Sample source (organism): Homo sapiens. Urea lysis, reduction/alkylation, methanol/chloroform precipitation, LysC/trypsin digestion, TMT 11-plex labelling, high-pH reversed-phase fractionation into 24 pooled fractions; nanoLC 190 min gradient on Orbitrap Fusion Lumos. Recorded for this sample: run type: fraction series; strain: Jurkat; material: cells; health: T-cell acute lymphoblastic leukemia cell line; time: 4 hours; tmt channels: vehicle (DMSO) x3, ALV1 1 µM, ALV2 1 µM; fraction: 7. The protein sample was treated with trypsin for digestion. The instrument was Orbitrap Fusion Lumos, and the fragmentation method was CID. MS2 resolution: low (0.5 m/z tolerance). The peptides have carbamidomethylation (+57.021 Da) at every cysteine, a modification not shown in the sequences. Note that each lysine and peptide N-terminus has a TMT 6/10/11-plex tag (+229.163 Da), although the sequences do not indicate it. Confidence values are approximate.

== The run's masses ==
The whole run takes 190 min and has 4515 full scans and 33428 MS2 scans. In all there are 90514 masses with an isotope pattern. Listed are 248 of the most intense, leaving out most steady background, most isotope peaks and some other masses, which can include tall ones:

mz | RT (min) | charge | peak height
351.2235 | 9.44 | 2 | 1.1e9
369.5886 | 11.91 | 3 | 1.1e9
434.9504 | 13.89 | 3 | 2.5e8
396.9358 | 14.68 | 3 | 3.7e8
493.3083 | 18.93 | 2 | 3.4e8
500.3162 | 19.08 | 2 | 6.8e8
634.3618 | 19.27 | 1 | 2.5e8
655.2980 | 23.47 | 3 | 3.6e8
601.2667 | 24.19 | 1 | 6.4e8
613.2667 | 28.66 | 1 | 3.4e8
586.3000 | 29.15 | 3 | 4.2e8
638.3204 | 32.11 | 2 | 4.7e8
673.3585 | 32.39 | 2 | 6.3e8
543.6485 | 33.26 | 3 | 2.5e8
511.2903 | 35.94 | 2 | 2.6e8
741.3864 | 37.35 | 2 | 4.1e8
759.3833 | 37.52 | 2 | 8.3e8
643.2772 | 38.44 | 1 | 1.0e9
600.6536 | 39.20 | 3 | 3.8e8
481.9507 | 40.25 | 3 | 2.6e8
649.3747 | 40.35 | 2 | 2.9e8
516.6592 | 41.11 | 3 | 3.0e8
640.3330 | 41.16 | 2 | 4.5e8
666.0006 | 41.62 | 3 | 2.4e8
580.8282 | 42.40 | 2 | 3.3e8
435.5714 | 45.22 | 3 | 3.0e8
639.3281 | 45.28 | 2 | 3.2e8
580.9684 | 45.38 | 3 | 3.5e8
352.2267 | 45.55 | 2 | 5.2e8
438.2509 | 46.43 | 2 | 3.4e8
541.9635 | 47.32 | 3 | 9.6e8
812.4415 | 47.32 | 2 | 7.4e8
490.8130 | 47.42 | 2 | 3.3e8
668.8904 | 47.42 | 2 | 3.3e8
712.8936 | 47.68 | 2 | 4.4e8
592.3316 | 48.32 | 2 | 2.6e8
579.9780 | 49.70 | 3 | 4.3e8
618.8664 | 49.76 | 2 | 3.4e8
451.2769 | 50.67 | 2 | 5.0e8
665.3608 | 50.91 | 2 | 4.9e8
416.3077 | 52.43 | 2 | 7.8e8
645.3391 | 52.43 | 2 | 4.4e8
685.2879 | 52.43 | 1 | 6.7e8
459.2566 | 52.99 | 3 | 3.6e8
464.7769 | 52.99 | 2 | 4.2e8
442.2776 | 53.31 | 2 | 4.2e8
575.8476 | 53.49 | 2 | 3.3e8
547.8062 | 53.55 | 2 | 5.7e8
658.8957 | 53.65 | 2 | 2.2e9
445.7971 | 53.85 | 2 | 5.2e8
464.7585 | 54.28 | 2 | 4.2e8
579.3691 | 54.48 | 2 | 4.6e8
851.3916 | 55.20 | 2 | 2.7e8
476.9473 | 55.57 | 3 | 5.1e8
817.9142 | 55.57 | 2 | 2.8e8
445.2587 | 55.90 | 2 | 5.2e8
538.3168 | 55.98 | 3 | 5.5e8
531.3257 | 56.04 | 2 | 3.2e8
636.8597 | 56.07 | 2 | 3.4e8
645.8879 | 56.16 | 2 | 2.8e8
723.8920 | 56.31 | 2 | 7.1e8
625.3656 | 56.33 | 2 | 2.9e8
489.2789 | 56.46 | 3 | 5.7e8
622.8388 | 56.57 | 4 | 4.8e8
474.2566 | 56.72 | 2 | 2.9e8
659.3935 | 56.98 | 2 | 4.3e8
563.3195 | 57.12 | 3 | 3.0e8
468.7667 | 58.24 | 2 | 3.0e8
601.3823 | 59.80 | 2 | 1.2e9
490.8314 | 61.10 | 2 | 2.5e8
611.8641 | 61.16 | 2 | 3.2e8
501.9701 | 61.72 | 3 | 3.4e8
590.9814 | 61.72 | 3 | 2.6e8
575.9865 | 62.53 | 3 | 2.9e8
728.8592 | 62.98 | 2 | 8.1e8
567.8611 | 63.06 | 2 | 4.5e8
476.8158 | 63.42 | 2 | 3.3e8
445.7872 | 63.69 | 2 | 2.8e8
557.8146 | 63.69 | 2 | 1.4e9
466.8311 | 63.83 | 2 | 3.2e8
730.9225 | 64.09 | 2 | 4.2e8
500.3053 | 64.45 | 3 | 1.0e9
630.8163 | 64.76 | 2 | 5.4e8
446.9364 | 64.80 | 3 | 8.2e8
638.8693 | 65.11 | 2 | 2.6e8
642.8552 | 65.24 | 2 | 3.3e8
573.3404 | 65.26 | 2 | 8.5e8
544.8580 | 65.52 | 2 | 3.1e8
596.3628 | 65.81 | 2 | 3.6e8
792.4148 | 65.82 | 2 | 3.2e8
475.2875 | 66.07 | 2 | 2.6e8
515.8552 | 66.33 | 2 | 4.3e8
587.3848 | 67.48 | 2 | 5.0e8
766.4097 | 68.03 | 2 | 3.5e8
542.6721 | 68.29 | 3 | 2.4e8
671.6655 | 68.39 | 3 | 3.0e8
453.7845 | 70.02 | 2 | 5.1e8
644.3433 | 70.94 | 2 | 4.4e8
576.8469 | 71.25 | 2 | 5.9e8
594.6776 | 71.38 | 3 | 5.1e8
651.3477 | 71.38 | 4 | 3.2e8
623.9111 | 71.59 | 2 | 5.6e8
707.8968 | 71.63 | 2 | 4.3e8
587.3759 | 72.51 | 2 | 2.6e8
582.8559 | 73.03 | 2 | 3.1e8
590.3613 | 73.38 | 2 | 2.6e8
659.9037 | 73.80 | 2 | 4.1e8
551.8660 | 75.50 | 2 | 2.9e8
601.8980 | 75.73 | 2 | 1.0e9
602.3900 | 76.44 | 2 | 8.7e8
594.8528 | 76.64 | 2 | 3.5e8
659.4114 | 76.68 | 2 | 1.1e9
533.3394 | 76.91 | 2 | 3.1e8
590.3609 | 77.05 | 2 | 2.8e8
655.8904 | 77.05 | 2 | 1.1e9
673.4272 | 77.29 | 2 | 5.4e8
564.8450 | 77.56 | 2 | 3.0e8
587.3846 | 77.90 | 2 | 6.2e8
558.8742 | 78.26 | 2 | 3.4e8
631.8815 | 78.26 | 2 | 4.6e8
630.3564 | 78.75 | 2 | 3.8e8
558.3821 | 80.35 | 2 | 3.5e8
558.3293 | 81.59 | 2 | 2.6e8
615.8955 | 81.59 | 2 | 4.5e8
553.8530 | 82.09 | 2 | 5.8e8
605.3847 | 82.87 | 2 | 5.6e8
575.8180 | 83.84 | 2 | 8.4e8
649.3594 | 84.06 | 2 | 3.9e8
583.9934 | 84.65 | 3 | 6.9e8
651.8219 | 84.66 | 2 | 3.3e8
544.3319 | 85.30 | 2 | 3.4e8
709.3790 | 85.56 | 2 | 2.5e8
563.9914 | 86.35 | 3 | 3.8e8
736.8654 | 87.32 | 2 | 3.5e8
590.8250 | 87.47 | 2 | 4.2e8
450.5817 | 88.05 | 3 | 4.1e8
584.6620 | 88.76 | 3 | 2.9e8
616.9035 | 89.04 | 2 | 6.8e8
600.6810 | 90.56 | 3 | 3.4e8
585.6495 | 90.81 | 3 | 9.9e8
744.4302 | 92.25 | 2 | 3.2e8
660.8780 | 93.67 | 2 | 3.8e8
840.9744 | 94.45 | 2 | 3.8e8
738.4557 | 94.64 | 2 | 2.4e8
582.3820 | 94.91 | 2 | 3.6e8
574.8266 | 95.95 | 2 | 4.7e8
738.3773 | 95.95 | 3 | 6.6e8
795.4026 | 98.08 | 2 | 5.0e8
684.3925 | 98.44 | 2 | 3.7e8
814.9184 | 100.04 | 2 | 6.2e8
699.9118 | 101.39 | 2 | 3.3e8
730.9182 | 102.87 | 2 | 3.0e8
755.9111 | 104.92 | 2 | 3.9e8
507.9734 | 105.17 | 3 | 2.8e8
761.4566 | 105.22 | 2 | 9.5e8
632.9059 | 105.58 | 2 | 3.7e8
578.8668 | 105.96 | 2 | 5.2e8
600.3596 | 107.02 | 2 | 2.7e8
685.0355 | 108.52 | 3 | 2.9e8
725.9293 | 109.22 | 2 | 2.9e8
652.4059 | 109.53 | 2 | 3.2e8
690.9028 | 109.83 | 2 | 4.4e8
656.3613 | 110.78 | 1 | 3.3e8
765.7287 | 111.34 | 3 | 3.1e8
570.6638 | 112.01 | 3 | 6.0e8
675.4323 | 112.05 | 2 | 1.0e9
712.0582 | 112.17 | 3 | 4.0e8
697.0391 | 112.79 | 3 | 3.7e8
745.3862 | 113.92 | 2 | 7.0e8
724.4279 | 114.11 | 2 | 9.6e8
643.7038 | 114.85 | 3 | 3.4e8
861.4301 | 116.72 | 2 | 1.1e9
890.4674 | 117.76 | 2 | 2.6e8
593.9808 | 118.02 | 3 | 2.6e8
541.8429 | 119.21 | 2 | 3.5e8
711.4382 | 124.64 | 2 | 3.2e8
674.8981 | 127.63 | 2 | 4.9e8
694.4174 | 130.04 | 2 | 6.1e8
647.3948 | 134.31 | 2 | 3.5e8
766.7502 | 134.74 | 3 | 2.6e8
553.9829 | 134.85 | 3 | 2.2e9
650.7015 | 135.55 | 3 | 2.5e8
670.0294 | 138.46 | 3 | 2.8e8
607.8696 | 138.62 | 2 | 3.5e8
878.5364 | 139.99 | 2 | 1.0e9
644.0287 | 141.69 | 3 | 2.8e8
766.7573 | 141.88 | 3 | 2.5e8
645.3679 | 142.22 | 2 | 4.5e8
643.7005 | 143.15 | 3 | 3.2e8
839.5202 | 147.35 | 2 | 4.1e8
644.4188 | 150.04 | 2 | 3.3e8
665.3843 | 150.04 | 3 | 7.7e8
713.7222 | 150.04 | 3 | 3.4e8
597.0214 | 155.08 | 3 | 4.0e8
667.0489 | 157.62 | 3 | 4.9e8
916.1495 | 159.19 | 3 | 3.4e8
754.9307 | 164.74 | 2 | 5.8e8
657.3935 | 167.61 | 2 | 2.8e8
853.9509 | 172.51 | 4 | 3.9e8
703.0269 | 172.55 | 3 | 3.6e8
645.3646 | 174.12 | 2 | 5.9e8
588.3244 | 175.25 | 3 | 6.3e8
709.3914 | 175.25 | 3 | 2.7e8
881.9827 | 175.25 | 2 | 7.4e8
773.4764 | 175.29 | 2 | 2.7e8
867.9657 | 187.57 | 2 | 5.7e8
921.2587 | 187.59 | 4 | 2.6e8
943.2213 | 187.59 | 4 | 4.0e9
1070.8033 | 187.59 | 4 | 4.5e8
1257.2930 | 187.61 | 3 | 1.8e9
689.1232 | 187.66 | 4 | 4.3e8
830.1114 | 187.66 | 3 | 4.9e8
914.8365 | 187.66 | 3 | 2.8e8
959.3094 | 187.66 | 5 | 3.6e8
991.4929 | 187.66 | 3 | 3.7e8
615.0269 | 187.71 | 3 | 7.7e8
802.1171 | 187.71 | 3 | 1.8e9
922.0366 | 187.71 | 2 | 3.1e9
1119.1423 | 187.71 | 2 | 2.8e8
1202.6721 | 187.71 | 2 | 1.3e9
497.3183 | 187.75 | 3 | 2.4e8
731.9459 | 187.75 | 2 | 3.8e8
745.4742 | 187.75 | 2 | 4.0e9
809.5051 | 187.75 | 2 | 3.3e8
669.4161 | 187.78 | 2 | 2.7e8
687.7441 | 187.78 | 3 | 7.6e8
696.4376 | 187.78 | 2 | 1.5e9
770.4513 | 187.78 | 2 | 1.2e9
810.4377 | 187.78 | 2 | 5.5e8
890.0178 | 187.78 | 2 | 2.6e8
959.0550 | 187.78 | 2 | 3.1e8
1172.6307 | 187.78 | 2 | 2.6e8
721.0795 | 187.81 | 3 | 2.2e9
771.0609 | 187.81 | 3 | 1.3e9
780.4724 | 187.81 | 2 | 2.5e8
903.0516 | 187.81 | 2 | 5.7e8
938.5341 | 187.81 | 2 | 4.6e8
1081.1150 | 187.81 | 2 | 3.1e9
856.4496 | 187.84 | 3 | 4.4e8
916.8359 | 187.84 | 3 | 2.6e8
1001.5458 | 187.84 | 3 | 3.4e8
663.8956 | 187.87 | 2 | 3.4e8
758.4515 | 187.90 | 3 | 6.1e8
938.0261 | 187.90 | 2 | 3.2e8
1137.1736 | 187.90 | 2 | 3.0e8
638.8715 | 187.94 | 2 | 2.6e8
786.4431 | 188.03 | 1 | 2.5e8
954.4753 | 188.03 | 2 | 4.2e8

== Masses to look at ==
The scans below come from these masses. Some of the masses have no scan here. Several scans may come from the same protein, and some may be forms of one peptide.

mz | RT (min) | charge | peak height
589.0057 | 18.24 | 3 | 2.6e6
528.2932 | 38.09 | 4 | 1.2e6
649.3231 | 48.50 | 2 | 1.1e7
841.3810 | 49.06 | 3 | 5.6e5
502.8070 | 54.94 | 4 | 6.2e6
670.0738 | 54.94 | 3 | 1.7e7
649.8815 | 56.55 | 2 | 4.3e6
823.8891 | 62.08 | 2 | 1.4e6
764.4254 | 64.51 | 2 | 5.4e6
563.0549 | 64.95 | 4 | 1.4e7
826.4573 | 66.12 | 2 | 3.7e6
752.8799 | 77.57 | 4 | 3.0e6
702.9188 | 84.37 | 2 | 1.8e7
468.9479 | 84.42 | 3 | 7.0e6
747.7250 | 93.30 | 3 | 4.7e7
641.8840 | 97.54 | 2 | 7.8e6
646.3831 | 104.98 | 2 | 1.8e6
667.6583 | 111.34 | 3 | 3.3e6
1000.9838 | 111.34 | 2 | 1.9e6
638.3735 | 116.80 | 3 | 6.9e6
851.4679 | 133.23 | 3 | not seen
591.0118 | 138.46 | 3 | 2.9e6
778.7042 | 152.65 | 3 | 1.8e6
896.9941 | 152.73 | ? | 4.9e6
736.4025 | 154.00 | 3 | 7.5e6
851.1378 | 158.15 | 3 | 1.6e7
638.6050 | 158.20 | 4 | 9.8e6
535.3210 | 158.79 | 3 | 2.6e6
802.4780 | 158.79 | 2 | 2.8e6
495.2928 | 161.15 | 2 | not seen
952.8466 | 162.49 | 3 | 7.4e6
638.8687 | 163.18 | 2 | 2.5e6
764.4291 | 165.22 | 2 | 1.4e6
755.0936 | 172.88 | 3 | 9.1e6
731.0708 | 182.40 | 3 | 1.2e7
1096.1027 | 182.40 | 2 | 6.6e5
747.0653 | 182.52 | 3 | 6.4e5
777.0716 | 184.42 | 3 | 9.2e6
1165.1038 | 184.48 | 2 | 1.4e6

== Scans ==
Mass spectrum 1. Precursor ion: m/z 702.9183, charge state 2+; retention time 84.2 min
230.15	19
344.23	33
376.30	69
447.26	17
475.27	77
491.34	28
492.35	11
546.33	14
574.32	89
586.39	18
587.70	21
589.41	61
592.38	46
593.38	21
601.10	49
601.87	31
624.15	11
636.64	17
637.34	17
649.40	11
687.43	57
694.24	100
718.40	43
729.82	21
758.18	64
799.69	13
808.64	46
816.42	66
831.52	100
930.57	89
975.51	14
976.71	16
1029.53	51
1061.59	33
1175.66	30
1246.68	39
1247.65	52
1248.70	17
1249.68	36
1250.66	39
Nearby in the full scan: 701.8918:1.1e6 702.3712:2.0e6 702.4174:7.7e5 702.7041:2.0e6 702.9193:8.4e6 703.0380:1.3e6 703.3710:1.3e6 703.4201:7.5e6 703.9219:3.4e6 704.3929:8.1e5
Plausible peptides:
1. NMVLENVK (confident, 99%)
Protein: Small nuclear ribonucleoprotein Sm D2 (SNRPD2, P62316)
Matched peaks:
831.52	y5
694.24	prec-H2O^2+
574.32	b3
930.57	y6
475.27	b2 or y2
376.30	y1
816.42	b5
589.41	y3
687.43	b4
1029.53	b7
718.40	y4
344.23	b1
1061.59	y7
447.26	a2
546.33	a3

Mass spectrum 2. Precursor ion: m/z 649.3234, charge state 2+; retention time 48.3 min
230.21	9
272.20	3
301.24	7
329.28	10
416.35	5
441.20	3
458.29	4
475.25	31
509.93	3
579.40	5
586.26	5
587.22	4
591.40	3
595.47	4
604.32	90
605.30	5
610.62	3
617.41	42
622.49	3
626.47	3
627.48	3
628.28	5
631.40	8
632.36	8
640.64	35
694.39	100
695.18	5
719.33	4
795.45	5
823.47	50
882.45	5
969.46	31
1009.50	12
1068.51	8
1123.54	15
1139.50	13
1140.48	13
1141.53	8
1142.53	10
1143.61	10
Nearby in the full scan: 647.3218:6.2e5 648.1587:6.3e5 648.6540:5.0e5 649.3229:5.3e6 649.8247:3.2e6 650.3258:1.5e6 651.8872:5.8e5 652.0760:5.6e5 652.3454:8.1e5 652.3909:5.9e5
Plausible peptides:
1. VSYDEWNR (confident, 99%)
Protein: Glycogen debranching enzyme (AGL, P35573)
Matched peaks:
694.39	b4
604.32	y4
823.47	b5
640.64	prec-H2O^2+
969.46	y7
475.25	y3
1123.54	b7
1009.50	b6
329.28	b1
301.24	a1
416.35	b2
882.45	y6
579.40	b3
605.30	y4 M+1
586.26	y4-H2O
795.45	a5
719.33	y5
458.29	y3-NH3
272.20	y2-NH3

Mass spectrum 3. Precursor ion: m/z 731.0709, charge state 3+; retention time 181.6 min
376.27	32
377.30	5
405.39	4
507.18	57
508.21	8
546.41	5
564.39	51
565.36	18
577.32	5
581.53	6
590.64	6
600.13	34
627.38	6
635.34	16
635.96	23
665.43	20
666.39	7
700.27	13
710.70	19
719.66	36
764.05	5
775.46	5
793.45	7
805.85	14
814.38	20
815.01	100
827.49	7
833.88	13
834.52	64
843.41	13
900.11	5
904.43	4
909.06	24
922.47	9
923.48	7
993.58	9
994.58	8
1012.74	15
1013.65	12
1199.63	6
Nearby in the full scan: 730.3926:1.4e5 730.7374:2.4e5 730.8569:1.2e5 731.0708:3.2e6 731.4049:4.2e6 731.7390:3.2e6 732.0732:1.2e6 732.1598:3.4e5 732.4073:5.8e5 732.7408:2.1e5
Plausible peptides:
1. AAALATVNAWAEQTGMK (confident, 99%)
Protein: Cytoskeleton-associated protein 5 (CKAP5, Q14008)
Matched peaks:
507.18	b9^2+ or y2
564.39	y3
600.13	b10^2+
376.27	y1
665.43	y4
814.38	b14^2+
565.36	y3 M+1
635.34	b11^2+
1012.74	b9
700.27	b12^2+
833.88	b15-H2O^2+
843.41	b15^2+
1013.65	b9 M+1
993.58	y7
922.47	y6
666.39	y4 M+1
827.49	b7
793.45	y5
627.38	b5
581.53	y8-H2O^2+
377.30	y1 M+1
764.05	b13^2+
546.41	y3-H2O
775.46	y5-H2O
904.43	y6-H2O

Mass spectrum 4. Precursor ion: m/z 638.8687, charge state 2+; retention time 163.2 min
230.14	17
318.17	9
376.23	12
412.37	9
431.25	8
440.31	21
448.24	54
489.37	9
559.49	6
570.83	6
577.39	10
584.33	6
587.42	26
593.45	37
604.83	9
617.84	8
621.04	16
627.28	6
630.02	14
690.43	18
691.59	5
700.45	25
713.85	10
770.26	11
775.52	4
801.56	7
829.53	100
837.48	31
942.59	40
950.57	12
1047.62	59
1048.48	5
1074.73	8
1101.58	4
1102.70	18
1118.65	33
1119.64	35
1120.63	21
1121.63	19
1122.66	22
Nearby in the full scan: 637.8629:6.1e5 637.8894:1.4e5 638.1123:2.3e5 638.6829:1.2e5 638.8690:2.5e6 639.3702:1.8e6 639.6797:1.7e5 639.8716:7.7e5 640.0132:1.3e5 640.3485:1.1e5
Plausible peptides:
1. PLFLELCR (confident, 99%)
Protein: Patatin-like phospholipase domain-containing protein 6 (PNPLA6, Q8IY17)
Matched peaks:
829.53	b5
448.24	y3
942.59	b6
837.48	y6
587.42	b3
700.45	b4
440.31	b2
690.43	y5
1102.70	b7
630.02	prec-H2O^2+
950.57	y7
577.39	y4
412.37	a2
318.17	y2-NH3
431.25	y3-NH3
1074.73	a7
801.56	a5
559.49	a3
691.59	y5 M+1

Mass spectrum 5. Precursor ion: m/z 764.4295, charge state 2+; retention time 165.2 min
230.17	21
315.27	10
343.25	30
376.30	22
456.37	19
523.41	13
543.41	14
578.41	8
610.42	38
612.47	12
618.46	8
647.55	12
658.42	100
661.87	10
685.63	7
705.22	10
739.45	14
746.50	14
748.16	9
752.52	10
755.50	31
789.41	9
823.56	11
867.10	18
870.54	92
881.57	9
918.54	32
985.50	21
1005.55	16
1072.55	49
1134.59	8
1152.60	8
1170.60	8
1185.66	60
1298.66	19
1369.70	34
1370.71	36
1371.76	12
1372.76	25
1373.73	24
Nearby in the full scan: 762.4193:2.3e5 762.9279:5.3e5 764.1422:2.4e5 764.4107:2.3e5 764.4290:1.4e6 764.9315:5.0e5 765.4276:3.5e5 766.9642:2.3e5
Plausible peptides:
1. LLSDMESFK (confident, 99%)
Protein: Rab3 GTPase-activating protein catalytic subunit (RAB3GAP1, Q15042)
Matched peaks:
658.42	b4
870.54	y5
1185.66	y8
1072.55	y7
610.42	y3
918.54	b6
755.50	prec-H2O^2+
343.25	b1
376.30	y1
985.50	y6
456.37	b2
1005.55	b7
739.45	y4
543.41	b3
523.41	y2
315.27	a1
789.41	b5
1152.60	b8
1134.59	b8-H2O

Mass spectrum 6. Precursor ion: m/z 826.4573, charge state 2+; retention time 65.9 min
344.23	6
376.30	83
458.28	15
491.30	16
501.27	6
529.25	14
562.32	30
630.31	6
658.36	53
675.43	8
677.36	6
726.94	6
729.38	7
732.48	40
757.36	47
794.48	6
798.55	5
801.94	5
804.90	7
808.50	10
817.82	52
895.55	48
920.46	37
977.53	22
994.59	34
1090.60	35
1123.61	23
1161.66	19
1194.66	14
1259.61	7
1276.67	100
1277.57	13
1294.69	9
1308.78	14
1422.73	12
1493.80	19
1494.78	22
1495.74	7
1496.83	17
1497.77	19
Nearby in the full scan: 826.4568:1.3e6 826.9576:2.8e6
Plausible peptides:
1. NNAEVYGIADK (confident, 99%)
Protein: Trimethylguanosine synthase (TGS1, Q96RS0)
Matched peaks:
1276.67	b10
376.30	y1
658.36	b4
817.82	prec-H2O^2+
895.55	y6
757.36	b5
732.48	y5
920.46	b6
1090.60	b8
994.59	y7
562.32	y3
1123.61	y8
977.53	b7
1161.66	b9
491.30	y2
458.28	b2
529.25	b3
1194.66	y9
1308.78	y10
1277.57	b10 M+1
675.43	y4
1259.61	b10-NH3
729.38	a5
630.31	a4
344.23	b1
501.27	a3

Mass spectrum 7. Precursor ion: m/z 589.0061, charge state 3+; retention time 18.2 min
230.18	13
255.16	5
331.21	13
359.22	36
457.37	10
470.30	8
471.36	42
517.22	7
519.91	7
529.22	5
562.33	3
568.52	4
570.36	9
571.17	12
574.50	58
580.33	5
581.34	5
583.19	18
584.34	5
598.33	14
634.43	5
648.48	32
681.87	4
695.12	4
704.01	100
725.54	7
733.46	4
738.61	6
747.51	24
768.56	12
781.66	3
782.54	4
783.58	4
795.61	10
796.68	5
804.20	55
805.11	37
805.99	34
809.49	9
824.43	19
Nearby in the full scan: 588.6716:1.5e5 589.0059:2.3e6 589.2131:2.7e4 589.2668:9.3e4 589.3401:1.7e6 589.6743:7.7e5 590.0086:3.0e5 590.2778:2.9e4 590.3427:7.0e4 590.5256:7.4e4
Plausible peptides:
1. EPQKPEQPTPR (confident, 99%)
Protein: WASH complex subunit 2A (WASHC2A, Q641Q2) (or a close relative)
Matched peaks:
704.01	y10^2+
471.36	b4^2+
359.22	b1
648.48	b7^2+
747.51	b9^2+
824.43	y7
583.19	prec-H2O^3+
598.33	y5
331.21	a1
470.30	y4
519.91	b5^2+
738.61	b9-H2O^2+
581.34	y5-NH3
255.16	y2-NH3
580.33	y5-H2O

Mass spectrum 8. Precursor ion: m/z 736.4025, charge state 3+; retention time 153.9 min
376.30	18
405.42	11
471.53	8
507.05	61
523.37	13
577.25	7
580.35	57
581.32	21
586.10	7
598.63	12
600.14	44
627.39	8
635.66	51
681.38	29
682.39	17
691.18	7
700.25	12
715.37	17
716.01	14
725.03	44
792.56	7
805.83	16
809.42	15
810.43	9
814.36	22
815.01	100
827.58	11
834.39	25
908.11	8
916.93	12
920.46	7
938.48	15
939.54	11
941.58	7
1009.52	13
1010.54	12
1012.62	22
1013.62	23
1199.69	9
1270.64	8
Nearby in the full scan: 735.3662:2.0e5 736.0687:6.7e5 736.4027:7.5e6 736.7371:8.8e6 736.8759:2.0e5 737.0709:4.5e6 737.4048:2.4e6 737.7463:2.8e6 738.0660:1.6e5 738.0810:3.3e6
Compared with scan 3, the neutral mass is about 15.99 Da heavier. Shared peaks include scan 3's b5, b7, b9, b10^2+, b11^2+, b12^2+, b14^2+ and y1. Shifted by that mass: that scan's y3 to 580.35, y4 to 681.38, y5 to 809.42, y6 to 938.48, y7 to 1009.52.
Plausible peptides:
1. AAALATVNAWAEQTGM(+15.99)K (confident, 99%)
Protein: Cytoskeleton-associated protein 5 (CKAP5, Q14008)
Matched peaks:
507.05	b9^2+
580.35	y3
635.66	b11^2+
600.14	b10^2+
681.38	y4
1012.62	b9
814.36	b14^2+
581.32	y3 M+1
376.30	y1
682.39	y4 M+1
938.48	y6
809.42	y5
1009.52	y7
523.37	y2
598.63	y8^2+
916.93	b16^2+
700.25	b12^2+
939.54	y6 M+1
405.42	y5^2+
827.58	b7
810.43	y5 M+1
627.39	b5
471.53	b8^2+
920.46	y6-H2O
792.56	y5-NH3
941.58	b8

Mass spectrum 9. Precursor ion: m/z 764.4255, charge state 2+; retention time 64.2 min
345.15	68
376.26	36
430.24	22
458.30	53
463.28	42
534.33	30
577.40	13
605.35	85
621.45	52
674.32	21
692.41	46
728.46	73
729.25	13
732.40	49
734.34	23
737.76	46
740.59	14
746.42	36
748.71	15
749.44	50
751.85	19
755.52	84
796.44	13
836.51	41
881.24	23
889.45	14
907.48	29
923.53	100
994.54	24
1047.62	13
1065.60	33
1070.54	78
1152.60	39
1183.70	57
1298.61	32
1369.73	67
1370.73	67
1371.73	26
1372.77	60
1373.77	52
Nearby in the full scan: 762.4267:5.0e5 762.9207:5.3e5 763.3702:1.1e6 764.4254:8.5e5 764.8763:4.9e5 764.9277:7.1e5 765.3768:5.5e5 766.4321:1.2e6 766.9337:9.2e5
Plausible peptides:
1. DLFSSQSASK (confident, 99%)
Protein: WASH complex subunit 2A (WASHC2A, Q641Q2)
Matched peaks:
923.53	y7
605.35	b3
755.52	prec-H2O^2+
1070.54	y8
345.15	b1
1183.70	y9
458.30	b2
621.45	y4
749.44	y5
692.41	b4
463.28	y2
836.51	y6
1152.60	b9
376.26	y1
1065.60	b8
534.33	y3
907.48	b6
994.54	b7
430.24	a2
674.32	b4-H2O
889.45	b6-H2O
577.40	a3
1047.62	b8-H2O

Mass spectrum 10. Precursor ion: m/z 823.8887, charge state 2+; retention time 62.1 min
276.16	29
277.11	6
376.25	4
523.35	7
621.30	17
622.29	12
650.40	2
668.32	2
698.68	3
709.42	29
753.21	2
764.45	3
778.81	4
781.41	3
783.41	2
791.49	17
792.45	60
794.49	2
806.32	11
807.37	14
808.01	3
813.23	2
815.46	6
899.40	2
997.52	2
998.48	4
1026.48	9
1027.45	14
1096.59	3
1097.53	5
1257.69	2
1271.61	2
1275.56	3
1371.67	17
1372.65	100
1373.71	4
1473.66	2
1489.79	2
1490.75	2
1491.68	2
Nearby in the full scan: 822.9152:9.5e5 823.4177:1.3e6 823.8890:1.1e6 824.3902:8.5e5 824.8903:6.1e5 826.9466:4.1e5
Plausible peptides:
1. FEDGGYVVCN(+0.98)TR (possible, 45%)
2. something unlisted (possible, 55%)
Protein: Galectin-9 (LGALS9, O00182) (or a close relative), if the peptide is right
Matched peaks:
276.16	y2
621.30	b3
1371.67	b10
1026.48	y9
1096.59	b8
997.52	b7

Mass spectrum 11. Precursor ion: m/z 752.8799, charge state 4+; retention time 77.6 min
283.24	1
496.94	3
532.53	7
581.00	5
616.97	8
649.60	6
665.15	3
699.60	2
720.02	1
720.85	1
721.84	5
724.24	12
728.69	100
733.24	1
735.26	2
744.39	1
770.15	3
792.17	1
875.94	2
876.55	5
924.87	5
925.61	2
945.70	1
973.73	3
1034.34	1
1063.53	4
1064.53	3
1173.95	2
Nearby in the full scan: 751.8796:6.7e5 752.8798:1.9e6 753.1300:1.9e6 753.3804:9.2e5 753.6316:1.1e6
Plausible peptides:
1. RDFTNEAPPAPLPDASASPLS(+79.97)PHRR (possible, 45%)
2. RDFTNEAPPAPLPDASAS(+79.97)PLSPHRR (unlikely, 25%)
3. RDFTNEAPPAPLPDAS(+79.97)ASPLSPHRR (unlikely, 10%)
4. something unlisted (unlikely, 20%)
The fragments leave the site open.
Protein: Myosin phosphatase Rho-interacting protein (MPRIP, Q6WCQ1)
Matched peaks for the leading candidate:
728.69	prec-H3PO4^4+
616.97	y17^3+ or y18-H3PO4^3+
532.53	b7^2+
649.60	y18^3+
1063.53	b7
496.94	b6^2+
665.15	b10^2+
973.73	y18^2+
770.15	b12^2+

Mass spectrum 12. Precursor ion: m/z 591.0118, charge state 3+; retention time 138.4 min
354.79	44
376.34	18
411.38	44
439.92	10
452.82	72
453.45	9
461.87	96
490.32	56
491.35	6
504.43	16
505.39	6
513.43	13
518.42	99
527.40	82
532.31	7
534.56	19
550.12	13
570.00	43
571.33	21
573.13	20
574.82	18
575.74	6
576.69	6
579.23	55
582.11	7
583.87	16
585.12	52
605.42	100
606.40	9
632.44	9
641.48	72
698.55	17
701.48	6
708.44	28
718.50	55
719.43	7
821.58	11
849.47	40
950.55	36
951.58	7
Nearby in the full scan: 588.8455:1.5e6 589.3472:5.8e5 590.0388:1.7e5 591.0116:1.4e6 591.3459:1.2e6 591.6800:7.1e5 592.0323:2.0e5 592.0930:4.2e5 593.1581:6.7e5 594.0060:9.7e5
Plausible peptides:
1. ILDHLTMIDNK (confident, 99%)
Protein: Cytoskeleton-associated protein 5 (CKAP5, Q14008)
Matched peaks:
605.42	y3
518.42	b7-H2O^2+
461.87	b6^2+
527.40	b7^2+
452.82	b6-H2O^2+
641.48	b9^2+
490.32	y2
718.50	y4
585.12	prec-H2O^3+
411.38	b5^2+
354.79	b4^2+
849.47	y5
950.55	y6
708.44	b4
571.33	b3
376.34	y1
574.82	b8-H2O^2+
698.55	b10^2+
583.87	b8^2+
821.58	b5
606.40	y3 M+1
632.44	b9-H2O^2+
719.43	y4 M+1
532.31	y7^2+
951.58	y6 M+1
701.48	y4-NH3
491.35	y2 M+1

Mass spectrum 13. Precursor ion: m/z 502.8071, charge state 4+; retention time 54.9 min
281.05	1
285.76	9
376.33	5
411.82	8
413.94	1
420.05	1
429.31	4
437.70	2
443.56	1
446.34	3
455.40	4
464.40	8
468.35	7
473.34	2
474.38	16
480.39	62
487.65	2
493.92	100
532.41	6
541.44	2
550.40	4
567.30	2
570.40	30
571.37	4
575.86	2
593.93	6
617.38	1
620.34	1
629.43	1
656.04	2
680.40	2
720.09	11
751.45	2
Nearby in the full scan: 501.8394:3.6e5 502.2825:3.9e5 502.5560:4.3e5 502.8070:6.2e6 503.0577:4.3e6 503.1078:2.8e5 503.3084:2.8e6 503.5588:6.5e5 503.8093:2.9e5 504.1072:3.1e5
Plausible peptides:
1. SSYIAASTAKPPK (confident, 99%)
Protein: tRNA (guanine(27)-N(2))-dimethyltransferase (TRMT1L, Q7Z2T5)
Matched peaks:
570.40	y3
720.09	b10^2+
285.76	y3^2+
464.40	y4^2+
411.82	b6^2+
532.41	b9-H2O^2+
593.93	y7^2+
571.37	y3 M+1
550.40	y6^2+
446.34	b7-H2O^2+
680.40	b4
751.45	b5
656.04	y9-H2O^2+

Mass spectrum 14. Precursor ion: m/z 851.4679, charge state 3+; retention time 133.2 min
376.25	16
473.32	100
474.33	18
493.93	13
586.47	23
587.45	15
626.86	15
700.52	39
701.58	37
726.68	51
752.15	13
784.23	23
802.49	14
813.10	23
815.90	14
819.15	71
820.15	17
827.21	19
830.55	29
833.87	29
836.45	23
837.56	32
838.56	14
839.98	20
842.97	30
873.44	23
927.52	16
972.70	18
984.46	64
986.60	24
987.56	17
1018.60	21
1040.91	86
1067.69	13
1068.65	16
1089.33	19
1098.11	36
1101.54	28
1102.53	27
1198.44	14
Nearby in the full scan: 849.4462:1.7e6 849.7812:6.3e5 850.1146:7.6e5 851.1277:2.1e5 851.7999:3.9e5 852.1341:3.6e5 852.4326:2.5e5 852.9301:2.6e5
Plausible peptides:
1. EPVCSALN(+0.98)SAILETHNLPK (probable, 85%)
2. EPVCSALNSAILETHN(+0.98)LPK (unlikely, 10%)
The fragments leave the site open.
Protein: Ran-binding protein 9 (RANBP9, Q96S59)
Matched peaks for the leading candidate:
473.32	y2
1040.91	b17^2+
984.46	b16^2+
726.68	y11^2+
700.52	y4
837.56	y5
1101.54	b8
986.60	b7
873.44	b6
784.23	y12^2+
586.47	y3
1089.33	b18^2+
474.33	y2 M+1
987.56	b7 M+1
376.25	y1
802.49	b5
838.56	y5 M+1
1067.69	y7
493.93	b7^2+

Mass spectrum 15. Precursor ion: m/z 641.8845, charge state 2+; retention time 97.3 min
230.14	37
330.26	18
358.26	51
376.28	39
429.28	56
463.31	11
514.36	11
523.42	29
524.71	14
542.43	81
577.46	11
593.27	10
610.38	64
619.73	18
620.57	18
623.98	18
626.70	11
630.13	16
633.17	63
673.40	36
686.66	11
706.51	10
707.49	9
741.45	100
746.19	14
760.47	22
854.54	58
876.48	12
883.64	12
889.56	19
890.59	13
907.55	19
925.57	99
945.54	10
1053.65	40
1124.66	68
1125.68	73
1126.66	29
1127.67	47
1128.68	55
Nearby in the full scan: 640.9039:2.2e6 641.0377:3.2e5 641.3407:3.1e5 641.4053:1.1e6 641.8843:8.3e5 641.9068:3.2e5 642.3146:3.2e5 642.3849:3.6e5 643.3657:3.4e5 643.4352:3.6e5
Plausible peptides:
1. QAIMSFK (confident, 99%)
Protein: Dymeclin (DYM, Q7RTS9)
Matched peaks:
741.45	y4
925.57	y6
542.43	b3
610.38	y3
633.17	prec-H2O^2+
854.54	y5
429.28	b2
358.26	b1
376.28	y1
673.40	b4
523.42	y2
760.47	b5
907.55	b6
889.56	b6-H2O
330.26	a1
890.59	b6-H2O M+1
514.36	a3
463.31	y6^2+

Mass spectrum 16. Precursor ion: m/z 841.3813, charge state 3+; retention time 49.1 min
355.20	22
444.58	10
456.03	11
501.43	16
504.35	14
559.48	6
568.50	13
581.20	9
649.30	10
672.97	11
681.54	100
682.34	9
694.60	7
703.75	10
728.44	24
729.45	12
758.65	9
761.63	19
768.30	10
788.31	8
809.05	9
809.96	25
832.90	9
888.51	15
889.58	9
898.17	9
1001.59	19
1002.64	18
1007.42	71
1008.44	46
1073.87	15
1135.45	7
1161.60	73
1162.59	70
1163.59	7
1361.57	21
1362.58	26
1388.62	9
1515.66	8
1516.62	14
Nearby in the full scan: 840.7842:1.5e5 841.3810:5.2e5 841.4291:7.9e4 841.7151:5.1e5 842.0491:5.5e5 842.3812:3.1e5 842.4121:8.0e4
Plausible peptides:
1. NPSTVCLCPEQPTCSNADSR (probable, 90%)
Protein: UPF0488 protein C8orf33 (C8orf33, Q9H7E9)
Matched peaks:
681.54	y12^2+
1161.60	b8
1007.42	y9
1008.44	y9 M+1
728.44	b5
1361.57	y12
1001.59	b7
761.63	y13^2+
501.43	b7^2+
888.51	b6
1073.87	b17^2+
504.35	y9^2+
568.50	y10^2+
729.45	b5 M+1
456.03	y8^2+
649.30	y6
898.17	y15^2+
809.05	y14-H2O^2+
758.65	b11^2+
889.58	b6 M+1
1515.66	b11
1135.45	y10
694.60	b10^2+
559.48	y10-H2O^2+

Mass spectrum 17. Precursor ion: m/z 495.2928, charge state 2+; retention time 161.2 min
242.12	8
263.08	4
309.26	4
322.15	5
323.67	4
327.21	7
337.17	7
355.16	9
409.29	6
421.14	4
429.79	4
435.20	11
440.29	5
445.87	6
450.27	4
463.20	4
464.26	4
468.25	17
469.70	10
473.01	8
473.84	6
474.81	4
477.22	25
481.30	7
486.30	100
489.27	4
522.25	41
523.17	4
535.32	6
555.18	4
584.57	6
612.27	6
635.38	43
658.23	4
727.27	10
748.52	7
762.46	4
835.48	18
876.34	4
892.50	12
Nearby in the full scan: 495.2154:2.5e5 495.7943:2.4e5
Plausible peptides: none found

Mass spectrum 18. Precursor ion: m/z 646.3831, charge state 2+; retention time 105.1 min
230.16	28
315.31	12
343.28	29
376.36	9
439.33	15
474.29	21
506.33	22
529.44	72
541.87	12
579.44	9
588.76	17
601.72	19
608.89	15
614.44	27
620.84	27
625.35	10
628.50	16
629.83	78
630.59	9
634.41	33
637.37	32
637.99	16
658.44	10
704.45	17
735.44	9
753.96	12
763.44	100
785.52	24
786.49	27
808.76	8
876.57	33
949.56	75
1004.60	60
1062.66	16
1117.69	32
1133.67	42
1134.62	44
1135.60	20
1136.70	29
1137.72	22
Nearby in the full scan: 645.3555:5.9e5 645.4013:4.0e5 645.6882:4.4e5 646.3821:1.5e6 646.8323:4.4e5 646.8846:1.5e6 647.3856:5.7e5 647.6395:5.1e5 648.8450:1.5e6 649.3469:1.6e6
Plausible peptides:
1. LYQELQIR (confident, 99%)
Protein: Apoptosis-stimulating of p53 protein 1 (PPP1R13B, Q96KQ4)
Matched peaks:
763.44	b4
949.56	y7
529.44	y4
1004.60	b6
634.41	b3
876.57	b5
1117.69	b7
637.37	prec-H2O^2+
343.28	b1
786.49	y6
506.33	b2
315.31	a1
658.44	y5
735.44	a4

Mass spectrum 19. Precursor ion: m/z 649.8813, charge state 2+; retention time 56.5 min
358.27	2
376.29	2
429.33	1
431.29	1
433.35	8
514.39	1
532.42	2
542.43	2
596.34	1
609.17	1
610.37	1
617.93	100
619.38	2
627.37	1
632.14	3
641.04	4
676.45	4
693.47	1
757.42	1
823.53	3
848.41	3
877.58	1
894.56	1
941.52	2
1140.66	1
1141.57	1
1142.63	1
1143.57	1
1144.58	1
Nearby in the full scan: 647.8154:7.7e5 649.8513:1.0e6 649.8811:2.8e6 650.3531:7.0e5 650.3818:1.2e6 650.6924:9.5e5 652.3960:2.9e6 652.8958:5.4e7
Plausible peptides:
1. QAIM(+15.99)SFK (probable, 90%)
Protein: Dymeclin (DYM, Q7RTS9)
Matched peaks:
641.04	prec-H2O^2+
376.29	y1
542.43	b3

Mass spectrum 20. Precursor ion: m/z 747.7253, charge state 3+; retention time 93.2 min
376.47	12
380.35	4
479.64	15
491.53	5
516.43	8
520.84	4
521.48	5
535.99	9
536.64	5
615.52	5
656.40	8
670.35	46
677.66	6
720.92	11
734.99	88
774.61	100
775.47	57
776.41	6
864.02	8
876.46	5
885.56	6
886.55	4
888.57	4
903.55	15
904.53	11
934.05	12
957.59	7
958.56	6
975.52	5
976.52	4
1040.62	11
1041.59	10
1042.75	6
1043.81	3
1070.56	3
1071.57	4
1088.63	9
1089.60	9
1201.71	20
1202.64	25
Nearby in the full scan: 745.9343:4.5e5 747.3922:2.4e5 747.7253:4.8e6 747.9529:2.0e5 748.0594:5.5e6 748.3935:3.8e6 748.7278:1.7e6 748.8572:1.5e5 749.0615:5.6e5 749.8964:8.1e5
Plausible peptides:
1. NGDVCISILHEPGEDK (confident, 99%)
Protein: Ubiquitin-conjugating enzyme E2 G1 (UBE2G1, P62253)
Matched peaks:
774.61	y5
670.35	b10^2+
1201.71	b9
903.55	y6
376.47	y1
1040.62	y7
904.53	y6 M+1
1088.63	b8
535.99	b8-H2O^2+
516.43	b3
957.59	b7-H2O
885.56	y6-H2O
975.52	b7
615.52	b4
491.53	y2
520.84	y7^2+
888.57	b6
1070.56	b8-H2O

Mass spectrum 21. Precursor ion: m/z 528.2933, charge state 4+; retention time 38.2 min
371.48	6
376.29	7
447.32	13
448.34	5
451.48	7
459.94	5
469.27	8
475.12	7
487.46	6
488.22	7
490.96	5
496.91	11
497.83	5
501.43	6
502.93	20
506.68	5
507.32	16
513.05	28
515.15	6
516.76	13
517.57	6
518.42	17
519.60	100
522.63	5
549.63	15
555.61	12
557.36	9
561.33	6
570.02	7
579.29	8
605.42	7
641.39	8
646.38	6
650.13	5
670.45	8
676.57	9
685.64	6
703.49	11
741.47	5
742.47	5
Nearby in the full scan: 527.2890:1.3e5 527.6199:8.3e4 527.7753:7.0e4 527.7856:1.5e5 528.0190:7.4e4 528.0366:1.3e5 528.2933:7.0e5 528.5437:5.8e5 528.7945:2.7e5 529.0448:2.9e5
Plausible peptides:
1. VVEIAACHSAHTSAAK (confident, 99%)
Protein: RCC1 and BTB domain-containing protein 1 (RCBTB1, Q8NDN9)
Matched peaks:
502.93	b12^3+
518.42	y3
447.32	y2
555.61	b8^2+ or b14^3+
557.36	b3
670.45	b4
469.27	b11^3+
605.42	y4
570.02	y9^2+
376.29	y1
741.47	b5
448.34	y2 M+1

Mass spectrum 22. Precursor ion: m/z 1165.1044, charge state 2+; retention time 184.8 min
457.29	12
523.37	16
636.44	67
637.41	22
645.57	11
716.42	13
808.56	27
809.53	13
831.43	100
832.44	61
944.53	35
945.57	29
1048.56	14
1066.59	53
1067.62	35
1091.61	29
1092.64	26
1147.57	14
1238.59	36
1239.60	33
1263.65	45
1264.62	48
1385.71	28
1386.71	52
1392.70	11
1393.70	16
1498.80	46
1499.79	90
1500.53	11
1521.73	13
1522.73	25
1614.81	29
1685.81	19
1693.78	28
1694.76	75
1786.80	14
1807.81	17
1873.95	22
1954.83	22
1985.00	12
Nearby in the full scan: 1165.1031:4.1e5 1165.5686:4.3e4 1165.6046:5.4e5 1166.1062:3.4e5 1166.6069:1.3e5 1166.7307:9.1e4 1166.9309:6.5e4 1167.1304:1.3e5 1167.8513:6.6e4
Plausible peptides:
1. VQSTADIFGDEEGDLFK (confident, 99%)
Protein: WASH complex subunit 2A (WASHC2A, Q641Q2) (or a close relative)
Matched peaks:
831.43	b6
636.44	y3
832.44	b6 M+1
1066.59	y7
1498.80	y11
1263.65	b10
1238.59	y9
944.53	b7
1067.62	y7 M+1
1239.60	y9 M+1
1091.61	b8
1693.78	b14
1385.71	y10
808.56	y5
637.41	y3 M+1
523.37	y2
1048.56	y7-H2O
1521.73	b12
716.42	b5
809.53	y5 M+1
457.29	b2
645.57	b4
1392.70	b11

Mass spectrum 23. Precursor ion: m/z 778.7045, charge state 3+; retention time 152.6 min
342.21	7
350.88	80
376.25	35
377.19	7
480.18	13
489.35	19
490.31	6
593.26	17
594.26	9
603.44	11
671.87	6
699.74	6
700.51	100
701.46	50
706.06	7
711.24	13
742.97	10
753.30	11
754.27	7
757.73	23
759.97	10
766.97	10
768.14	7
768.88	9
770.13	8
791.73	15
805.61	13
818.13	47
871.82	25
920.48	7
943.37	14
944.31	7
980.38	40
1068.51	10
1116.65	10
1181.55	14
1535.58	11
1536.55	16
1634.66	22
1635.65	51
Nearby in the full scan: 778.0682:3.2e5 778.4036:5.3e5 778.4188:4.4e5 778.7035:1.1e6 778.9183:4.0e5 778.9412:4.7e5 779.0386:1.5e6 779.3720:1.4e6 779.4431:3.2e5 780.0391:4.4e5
Plausible peptides: unassigned

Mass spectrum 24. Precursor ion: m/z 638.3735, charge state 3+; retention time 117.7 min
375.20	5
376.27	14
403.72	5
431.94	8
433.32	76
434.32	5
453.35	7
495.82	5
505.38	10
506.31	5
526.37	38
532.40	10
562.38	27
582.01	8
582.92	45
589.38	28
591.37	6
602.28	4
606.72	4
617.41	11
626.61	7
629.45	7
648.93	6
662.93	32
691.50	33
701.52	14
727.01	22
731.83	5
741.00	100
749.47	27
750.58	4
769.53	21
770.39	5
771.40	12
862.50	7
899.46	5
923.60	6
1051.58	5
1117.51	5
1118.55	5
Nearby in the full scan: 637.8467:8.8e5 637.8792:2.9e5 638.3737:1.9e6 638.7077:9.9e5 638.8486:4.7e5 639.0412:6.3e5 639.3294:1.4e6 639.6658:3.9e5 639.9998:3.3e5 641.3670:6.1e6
Plausible peptides:
1. HLSLGSVQLCGVGK (confident, 99%)
Protein: Glycogen debranching enzyme (AGL, P35573)
Matched peaks:
741.00	b12^2+
433.32	y2
582.92	b9^2+
526.37	b8^2+
691.50	b11^2+
662.93	b10^2+
589.38	y4
749.47	y5
769.53	b13^2+
376.27	y1
617.41	y10^2+
532.40	y3
431.94	y6^2+
453.35	b7-H2O^2+
862.50	y6
923.60	b7
375.20	y5^2+
434.32	y2 M+1
1051.58	b8
495.82	y7^2+
750.58	y5 M+1

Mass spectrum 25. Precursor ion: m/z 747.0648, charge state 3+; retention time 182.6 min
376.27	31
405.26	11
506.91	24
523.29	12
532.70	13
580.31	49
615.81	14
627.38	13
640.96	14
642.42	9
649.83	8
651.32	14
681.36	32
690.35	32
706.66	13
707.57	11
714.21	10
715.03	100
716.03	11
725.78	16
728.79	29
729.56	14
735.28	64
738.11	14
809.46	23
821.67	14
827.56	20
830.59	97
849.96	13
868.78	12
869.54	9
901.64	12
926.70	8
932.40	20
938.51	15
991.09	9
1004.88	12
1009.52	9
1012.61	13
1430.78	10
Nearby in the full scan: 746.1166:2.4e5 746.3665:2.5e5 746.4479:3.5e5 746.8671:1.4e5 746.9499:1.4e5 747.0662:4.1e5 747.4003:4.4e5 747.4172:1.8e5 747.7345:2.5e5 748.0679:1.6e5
Against scan 8, the neutral mass is about 31.99 Da heavier. Recurring here: that scan's y1, y2, y3, y4, y5, y5^2+, y6 and y7. Moved by the same mass, divided by the ion's charge: scan 8's b10^2+ to 615.81, b11^2+ to 651.32, b14^2+ to 830.59.
Plausible peptides:
1. AAALATVNAW(+31.99)AEQTGM(+15.99)K (probable, 90%)
Protein: Cytoskeleton-associated protein 5 (CKAP5, Q14008)
Matched peaks:
830.59	b14^2+
580.31	y3
681.36	y4
376.27	y1
506.91	b9^2+
809.46	y5
827.56	b7
932.40	b16^2+
938.51	y6
821.67	b14-H2O^2+
651.32	b11^2+
615.81	b10^2+
640.96	y9-H2O^2+
1012.61	b9
849.96	b15-H2O^2+
627.38	b5
523.29	y2
405.26	y5^2+
1430.78	b12
1009.52	y7
642.42	b11-H2O^2+
649.83	y9^2+

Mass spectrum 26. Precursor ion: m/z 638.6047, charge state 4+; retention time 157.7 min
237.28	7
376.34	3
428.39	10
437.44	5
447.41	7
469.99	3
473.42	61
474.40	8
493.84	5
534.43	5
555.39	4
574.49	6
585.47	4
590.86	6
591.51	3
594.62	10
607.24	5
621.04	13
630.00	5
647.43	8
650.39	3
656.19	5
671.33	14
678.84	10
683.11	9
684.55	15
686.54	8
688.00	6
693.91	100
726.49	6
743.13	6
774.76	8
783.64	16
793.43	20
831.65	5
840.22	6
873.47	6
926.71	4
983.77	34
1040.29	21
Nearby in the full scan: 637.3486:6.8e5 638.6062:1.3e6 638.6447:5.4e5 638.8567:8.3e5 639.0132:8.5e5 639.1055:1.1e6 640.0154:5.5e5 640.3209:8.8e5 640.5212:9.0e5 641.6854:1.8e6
Compared with scan 14, the neutral mass is about 0.99 Da lighter. The peaks in common include scan 14's b6, y1, y2 and y11^2+.
Plausible peptides:
1. EPVCSALNSAILETHNLPK (confident, 99%)
Protein: Ran-binding protein 9 (RANBP9, Q96S59)
Matched peaks:
473.42	y2
983.77	b16^2+
1040.29	b17^2+
783.64	y12^2+
621.04	b10-H2O^2+
594.62	b9^2+
428.39	a2
683.11	y10^2+
647.43	y9^2+
686.54	b11^2+
474.40	y2 M+1
237.28	y2^2+
590.86	y8^2+
840.22	y13^2+
873.47	b6
743.13	b12^2+
726.49	y11^2+
630.00	b10^2+
534.43	y7^2+
585.47	b9-H2O^2+
926.71	b15^2+
555.39	b3
376.34	y1
469.99	y6^2+

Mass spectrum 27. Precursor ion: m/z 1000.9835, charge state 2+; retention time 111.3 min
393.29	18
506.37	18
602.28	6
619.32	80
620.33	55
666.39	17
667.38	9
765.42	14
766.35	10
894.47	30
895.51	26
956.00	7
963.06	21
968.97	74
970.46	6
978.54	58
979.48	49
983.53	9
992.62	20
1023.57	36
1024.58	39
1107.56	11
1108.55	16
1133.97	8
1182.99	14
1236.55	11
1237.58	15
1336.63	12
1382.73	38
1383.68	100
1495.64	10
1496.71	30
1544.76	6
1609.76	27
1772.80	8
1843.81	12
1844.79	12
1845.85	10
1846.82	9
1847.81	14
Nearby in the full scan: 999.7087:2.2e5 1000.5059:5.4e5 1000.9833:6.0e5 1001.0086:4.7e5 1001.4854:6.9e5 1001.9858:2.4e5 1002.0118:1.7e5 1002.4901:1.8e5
Plausible peptides:
1. YICVEEPFDGTNTAR (confident, 99%)
Protein: Poly(A) RNA polymerase GLD2 (TENT2, Q6PIY7)
Matched peaks:
619.32	y6
978.54	y9
1382.73	b9
1023.57	b6
894.47	b5
506.37	b2
393.29	b1
666.39	b3
765.42	b4
1107.56	y10
1236.55	y11
1495.64	y13
667.38	b3 M+1
602.28	y6-NH3

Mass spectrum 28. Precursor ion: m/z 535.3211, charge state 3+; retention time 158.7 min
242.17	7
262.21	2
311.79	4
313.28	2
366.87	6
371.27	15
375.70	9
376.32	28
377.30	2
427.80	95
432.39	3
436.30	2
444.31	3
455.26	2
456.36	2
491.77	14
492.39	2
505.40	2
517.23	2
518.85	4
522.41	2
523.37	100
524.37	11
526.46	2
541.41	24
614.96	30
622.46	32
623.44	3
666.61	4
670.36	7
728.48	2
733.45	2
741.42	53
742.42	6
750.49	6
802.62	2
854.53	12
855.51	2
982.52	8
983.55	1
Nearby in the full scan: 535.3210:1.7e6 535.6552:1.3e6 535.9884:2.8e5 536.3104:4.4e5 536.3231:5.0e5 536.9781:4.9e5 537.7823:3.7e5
Plausible peptides:
1. VDPEALQVFK (confident, 99%)
Protein: Ankyrin repeat and SOCS box protein 1 (ASB1, Q9Y576)
Matched peaks:
523.37	y2
427.80	b6^2+
741.42	b5
622.46	y3
614.96	b9^2+
376.32	y1
541.41	b3 or b8^2+
371.27	b5^2+
491.77	b7^2+
854.53	b6
524.37	y2 M+1
375.70	y4^2+
982.52	b7
670.36	b4
742.42	b5 M+1
750.49	y4
311.79	y3^2+
623.44	y3 M+1
444.31	b2
432.39	y5^2+
855.51	b6 M+1
377.30	y1 M+1
983.55	b7 M+1

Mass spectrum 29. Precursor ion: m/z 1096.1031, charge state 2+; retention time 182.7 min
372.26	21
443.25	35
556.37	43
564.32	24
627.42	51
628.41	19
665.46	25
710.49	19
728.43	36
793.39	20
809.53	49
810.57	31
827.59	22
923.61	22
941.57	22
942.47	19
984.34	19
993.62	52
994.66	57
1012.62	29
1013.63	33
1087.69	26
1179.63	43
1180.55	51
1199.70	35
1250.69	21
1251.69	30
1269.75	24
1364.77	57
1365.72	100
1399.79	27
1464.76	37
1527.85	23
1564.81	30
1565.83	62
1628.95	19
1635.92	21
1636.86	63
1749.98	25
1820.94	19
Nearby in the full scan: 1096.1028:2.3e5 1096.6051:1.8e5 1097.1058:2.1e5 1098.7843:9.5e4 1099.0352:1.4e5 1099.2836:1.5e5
The same neutral mass as scan 3, at another charge. The peaks in common include scan 3's b5, b7, b9, y3, y4, y5 and y7.
Plausible peptides:
1. AAALATVNAWAEQTGMK (confident, 99%)
Protein: Cytoskeleton-associated protein 5 (CKAP5, Q14008)
Matched peaks:
1364.77	y10
994.66	b9-H2O
993.62	y7
627.42	b5
809.53	b7-H2O
1179.63	y8
556.37	b4
728.43	b6
443.25	b3
810.57	b7-H2O M+1
1251.69	b11-H2O
1564.81	y12
1012.62	b9
665.46	y4
1269.75	b11
564.32	y3
941.57	b8
923.61	b8-H2O
827.59	b7
1635.92	y13
1250.69	y9
372.26	b2
793.39	y5
628.41	b5 M+1
710.49	b6-H2O

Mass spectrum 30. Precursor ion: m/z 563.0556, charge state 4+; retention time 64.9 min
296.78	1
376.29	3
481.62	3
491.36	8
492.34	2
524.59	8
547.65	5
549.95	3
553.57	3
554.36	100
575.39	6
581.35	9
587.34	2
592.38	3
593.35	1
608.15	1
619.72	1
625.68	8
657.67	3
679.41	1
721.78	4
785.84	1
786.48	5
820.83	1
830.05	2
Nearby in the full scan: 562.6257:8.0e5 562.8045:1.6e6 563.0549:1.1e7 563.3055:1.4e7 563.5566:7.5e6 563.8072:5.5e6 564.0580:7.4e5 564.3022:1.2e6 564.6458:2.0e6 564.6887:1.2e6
Plausible peptides:
1. FSVTHHYLVQESTDK (confident, 99%)
Protein: Rab3 GTPase-activating protein catalytic subunit (RAB3GAP1, Q15042)
Matched peaks:
581.35	b13-H2O^3+ or b13-NH3^3+
524.59	b11^3+
491.36	y2
592.38	y3
376.29	y1
657.67	b9^2+
492.34	y2 M+1
593.35	y3 M+1
679.41	y4

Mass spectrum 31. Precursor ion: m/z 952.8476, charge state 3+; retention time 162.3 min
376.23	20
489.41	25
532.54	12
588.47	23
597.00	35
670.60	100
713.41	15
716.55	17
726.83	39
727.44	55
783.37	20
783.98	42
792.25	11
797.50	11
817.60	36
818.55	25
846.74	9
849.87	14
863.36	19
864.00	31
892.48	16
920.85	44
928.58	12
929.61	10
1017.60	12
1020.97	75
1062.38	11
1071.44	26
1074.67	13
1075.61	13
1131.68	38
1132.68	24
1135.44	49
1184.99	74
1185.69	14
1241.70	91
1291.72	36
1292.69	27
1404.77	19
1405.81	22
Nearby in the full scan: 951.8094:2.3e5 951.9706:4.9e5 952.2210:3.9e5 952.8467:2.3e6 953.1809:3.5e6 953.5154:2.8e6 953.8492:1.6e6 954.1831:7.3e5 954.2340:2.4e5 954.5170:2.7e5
Plausible peptides:
1. EEIPVHEEFILCGGAETQVLK (confident, 99%)
Protein: Lipid droplet-associated hydrolase (LDAH, Q9H6V9)
Matched peaks:
670.60	b9^2+
1020.97	b16^2+
1184.99	b19^2+ or y19^2+
1135.44	b18^2+
920.85	b14^2+
726.83	b10^2+
1131.68	y9
817.60	y5
1291.72	y10
597.00	b8^2+
1292.69	y10 M+1
489.41	y2
1132.68	y9 M+1
588.47	y3
783.37	b11^2+
376.23	y1
1404.77	y11
863.36	b12^2+
716.55	y4
1074.67	y8
928.58	y6-H2O
532.54	b7^2+
1017.60	y7
797.50	b5

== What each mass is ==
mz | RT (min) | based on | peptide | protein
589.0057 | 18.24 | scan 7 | EPQKPEQPTPR | WASHC2A (or a close relative)
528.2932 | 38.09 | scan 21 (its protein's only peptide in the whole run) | VVEIAACHSAHTSAAK | RCBTB1 (rests on one peptide)
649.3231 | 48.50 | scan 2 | VSYDEWNR | AGL
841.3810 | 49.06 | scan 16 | NPSTVCLCPEQPTCSNADSR | C8orf33
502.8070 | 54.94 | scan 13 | SSYIAASTAKPPK | TRMT1L
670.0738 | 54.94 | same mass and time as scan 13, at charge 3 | SSYIAASTAKPPK | TRMT1L
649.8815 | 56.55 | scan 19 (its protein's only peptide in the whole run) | QAIM(+15.99)SFK | DYM (rests on one peptide)
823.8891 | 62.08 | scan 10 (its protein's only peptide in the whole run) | FEDGGYVVCN(+0.98)TR (only a guess) | LGALS9 (or a close relative), if the peptide is right (rests on one peptide)
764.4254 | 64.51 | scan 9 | DLFSSQSASK | WASHC2A
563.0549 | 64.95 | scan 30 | FSVTHHYLVQESTDK | RAB3GAP1
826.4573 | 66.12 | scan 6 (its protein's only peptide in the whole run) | NNAEVYGIADK | TGS1 (rests on one peptide)
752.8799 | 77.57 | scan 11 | RDFTNEAPPAPLPDASASPLS(+79.97)PHRR (site uncertain) | MPRIP
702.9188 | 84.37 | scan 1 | NMVLENVK | SNRPD2
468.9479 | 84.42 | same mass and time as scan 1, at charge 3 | NMVLENVK | SNRPD2
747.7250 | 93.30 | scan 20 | NGDVCISILHEPGEDK | UBE2G1
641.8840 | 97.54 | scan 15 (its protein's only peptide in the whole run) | QAIMSFK | DYM (rests on one peptide)
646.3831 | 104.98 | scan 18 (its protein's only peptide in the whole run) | LYQELQIR | PPP1R13B (rests on one peptide)
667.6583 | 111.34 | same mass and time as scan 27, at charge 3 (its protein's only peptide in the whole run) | YICVEEPFDGTNTAR | TENT2 (rests on one peptide)
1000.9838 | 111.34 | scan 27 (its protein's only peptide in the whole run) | YICVEEPFDGTNTAR | TENT2 (rests on one peptide)
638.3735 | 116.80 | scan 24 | HLSLGSVQLCGVGK | AGL
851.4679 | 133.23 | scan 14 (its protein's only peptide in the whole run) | EPVCSALN(+0.98)SAILETHNLPK (site uncertain) | RANBP9 (rests on one peptide)
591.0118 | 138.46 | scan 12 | ILDHLTMIDNK | CKAP5
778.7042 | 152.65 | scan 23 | unassigned | -
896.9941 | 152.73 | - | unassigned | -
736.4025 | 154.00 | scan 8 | AAALATVNAWAEQTGM(+15.99)K | CKAP5
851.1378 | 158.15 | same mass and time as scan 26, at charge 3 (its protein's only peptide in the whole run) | EPVCSALNSAILETHNLPK | RANBP9 (rests on one peptide)
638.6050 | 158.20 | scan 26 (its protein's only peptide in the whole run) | EPVCSALNSAILETHNLPK | RANBP9 (rests on one peptide)
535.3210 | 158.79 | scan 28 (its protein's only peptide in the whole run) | VDPEALQVFK | ASB1 (rests on one peptide)
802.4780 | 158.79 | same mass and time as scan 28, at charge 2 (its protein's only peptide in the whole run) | VDPEALQVFK | ASB1 (rests on one peptide)
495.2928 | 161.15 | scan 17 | unassigned | -
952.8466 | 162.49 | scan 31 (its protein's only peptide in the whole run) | EEIPVHEEFILCGGAETQVLK | LDAH (rests on one peptide)
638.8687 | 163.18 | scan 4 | PLFLELCR | PNPLA6
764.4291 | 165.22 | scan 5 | LLSDMESFK | RAB3GAP1
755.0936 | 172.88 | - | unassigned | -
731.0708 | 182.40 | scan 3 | AAALATVNAWAEQTGMK | CKAP5
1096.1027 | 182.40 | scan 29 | AAALATVNAWAEQTGMK | CKAP5
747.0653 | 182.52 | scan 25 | AAALATVNAW(+31.99)AEQTGM(+15.99)K | CKAP5
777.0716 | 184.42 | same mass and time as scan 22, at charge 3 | VQSTADIFGDEEGDLFK | WASHC2A (or a close relative)
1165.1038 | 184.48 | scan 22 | VQSTADIFGDEEGDLFK | WASHC2A (or a close relative)

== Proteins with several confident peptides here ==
- Scans 2 and 24: 2 peptides of Glycogen debranching enzyme (AGL, P35573). These scans cover residues 1039-1052 and 1322-1329 of its 1532 residues.
- Scans 3, 8, 12, 25 and 29: 2 peptides of Cytoskeleton-associated protein 5 (CKAP5, Q14008). These scans cover residues 959-975 and 1775-1785 of its 2032 residues.
- Scans 5 and 30: 2 peptides of Rab3 GTPase-activating protein catalytic subunit (RAB3GAP1, Q15042). These scans cover residues 72-86 and 679-687 of its 981 residues.
- Scans 7, 9 and 22: 3 peptides of WASH complex subunit 2A (WASHC2A, Q641Q2). These scans cover residues 429-439, 476-492 and 546-555 of its 1341 residues. 2 of the peptides could also come from a close relative.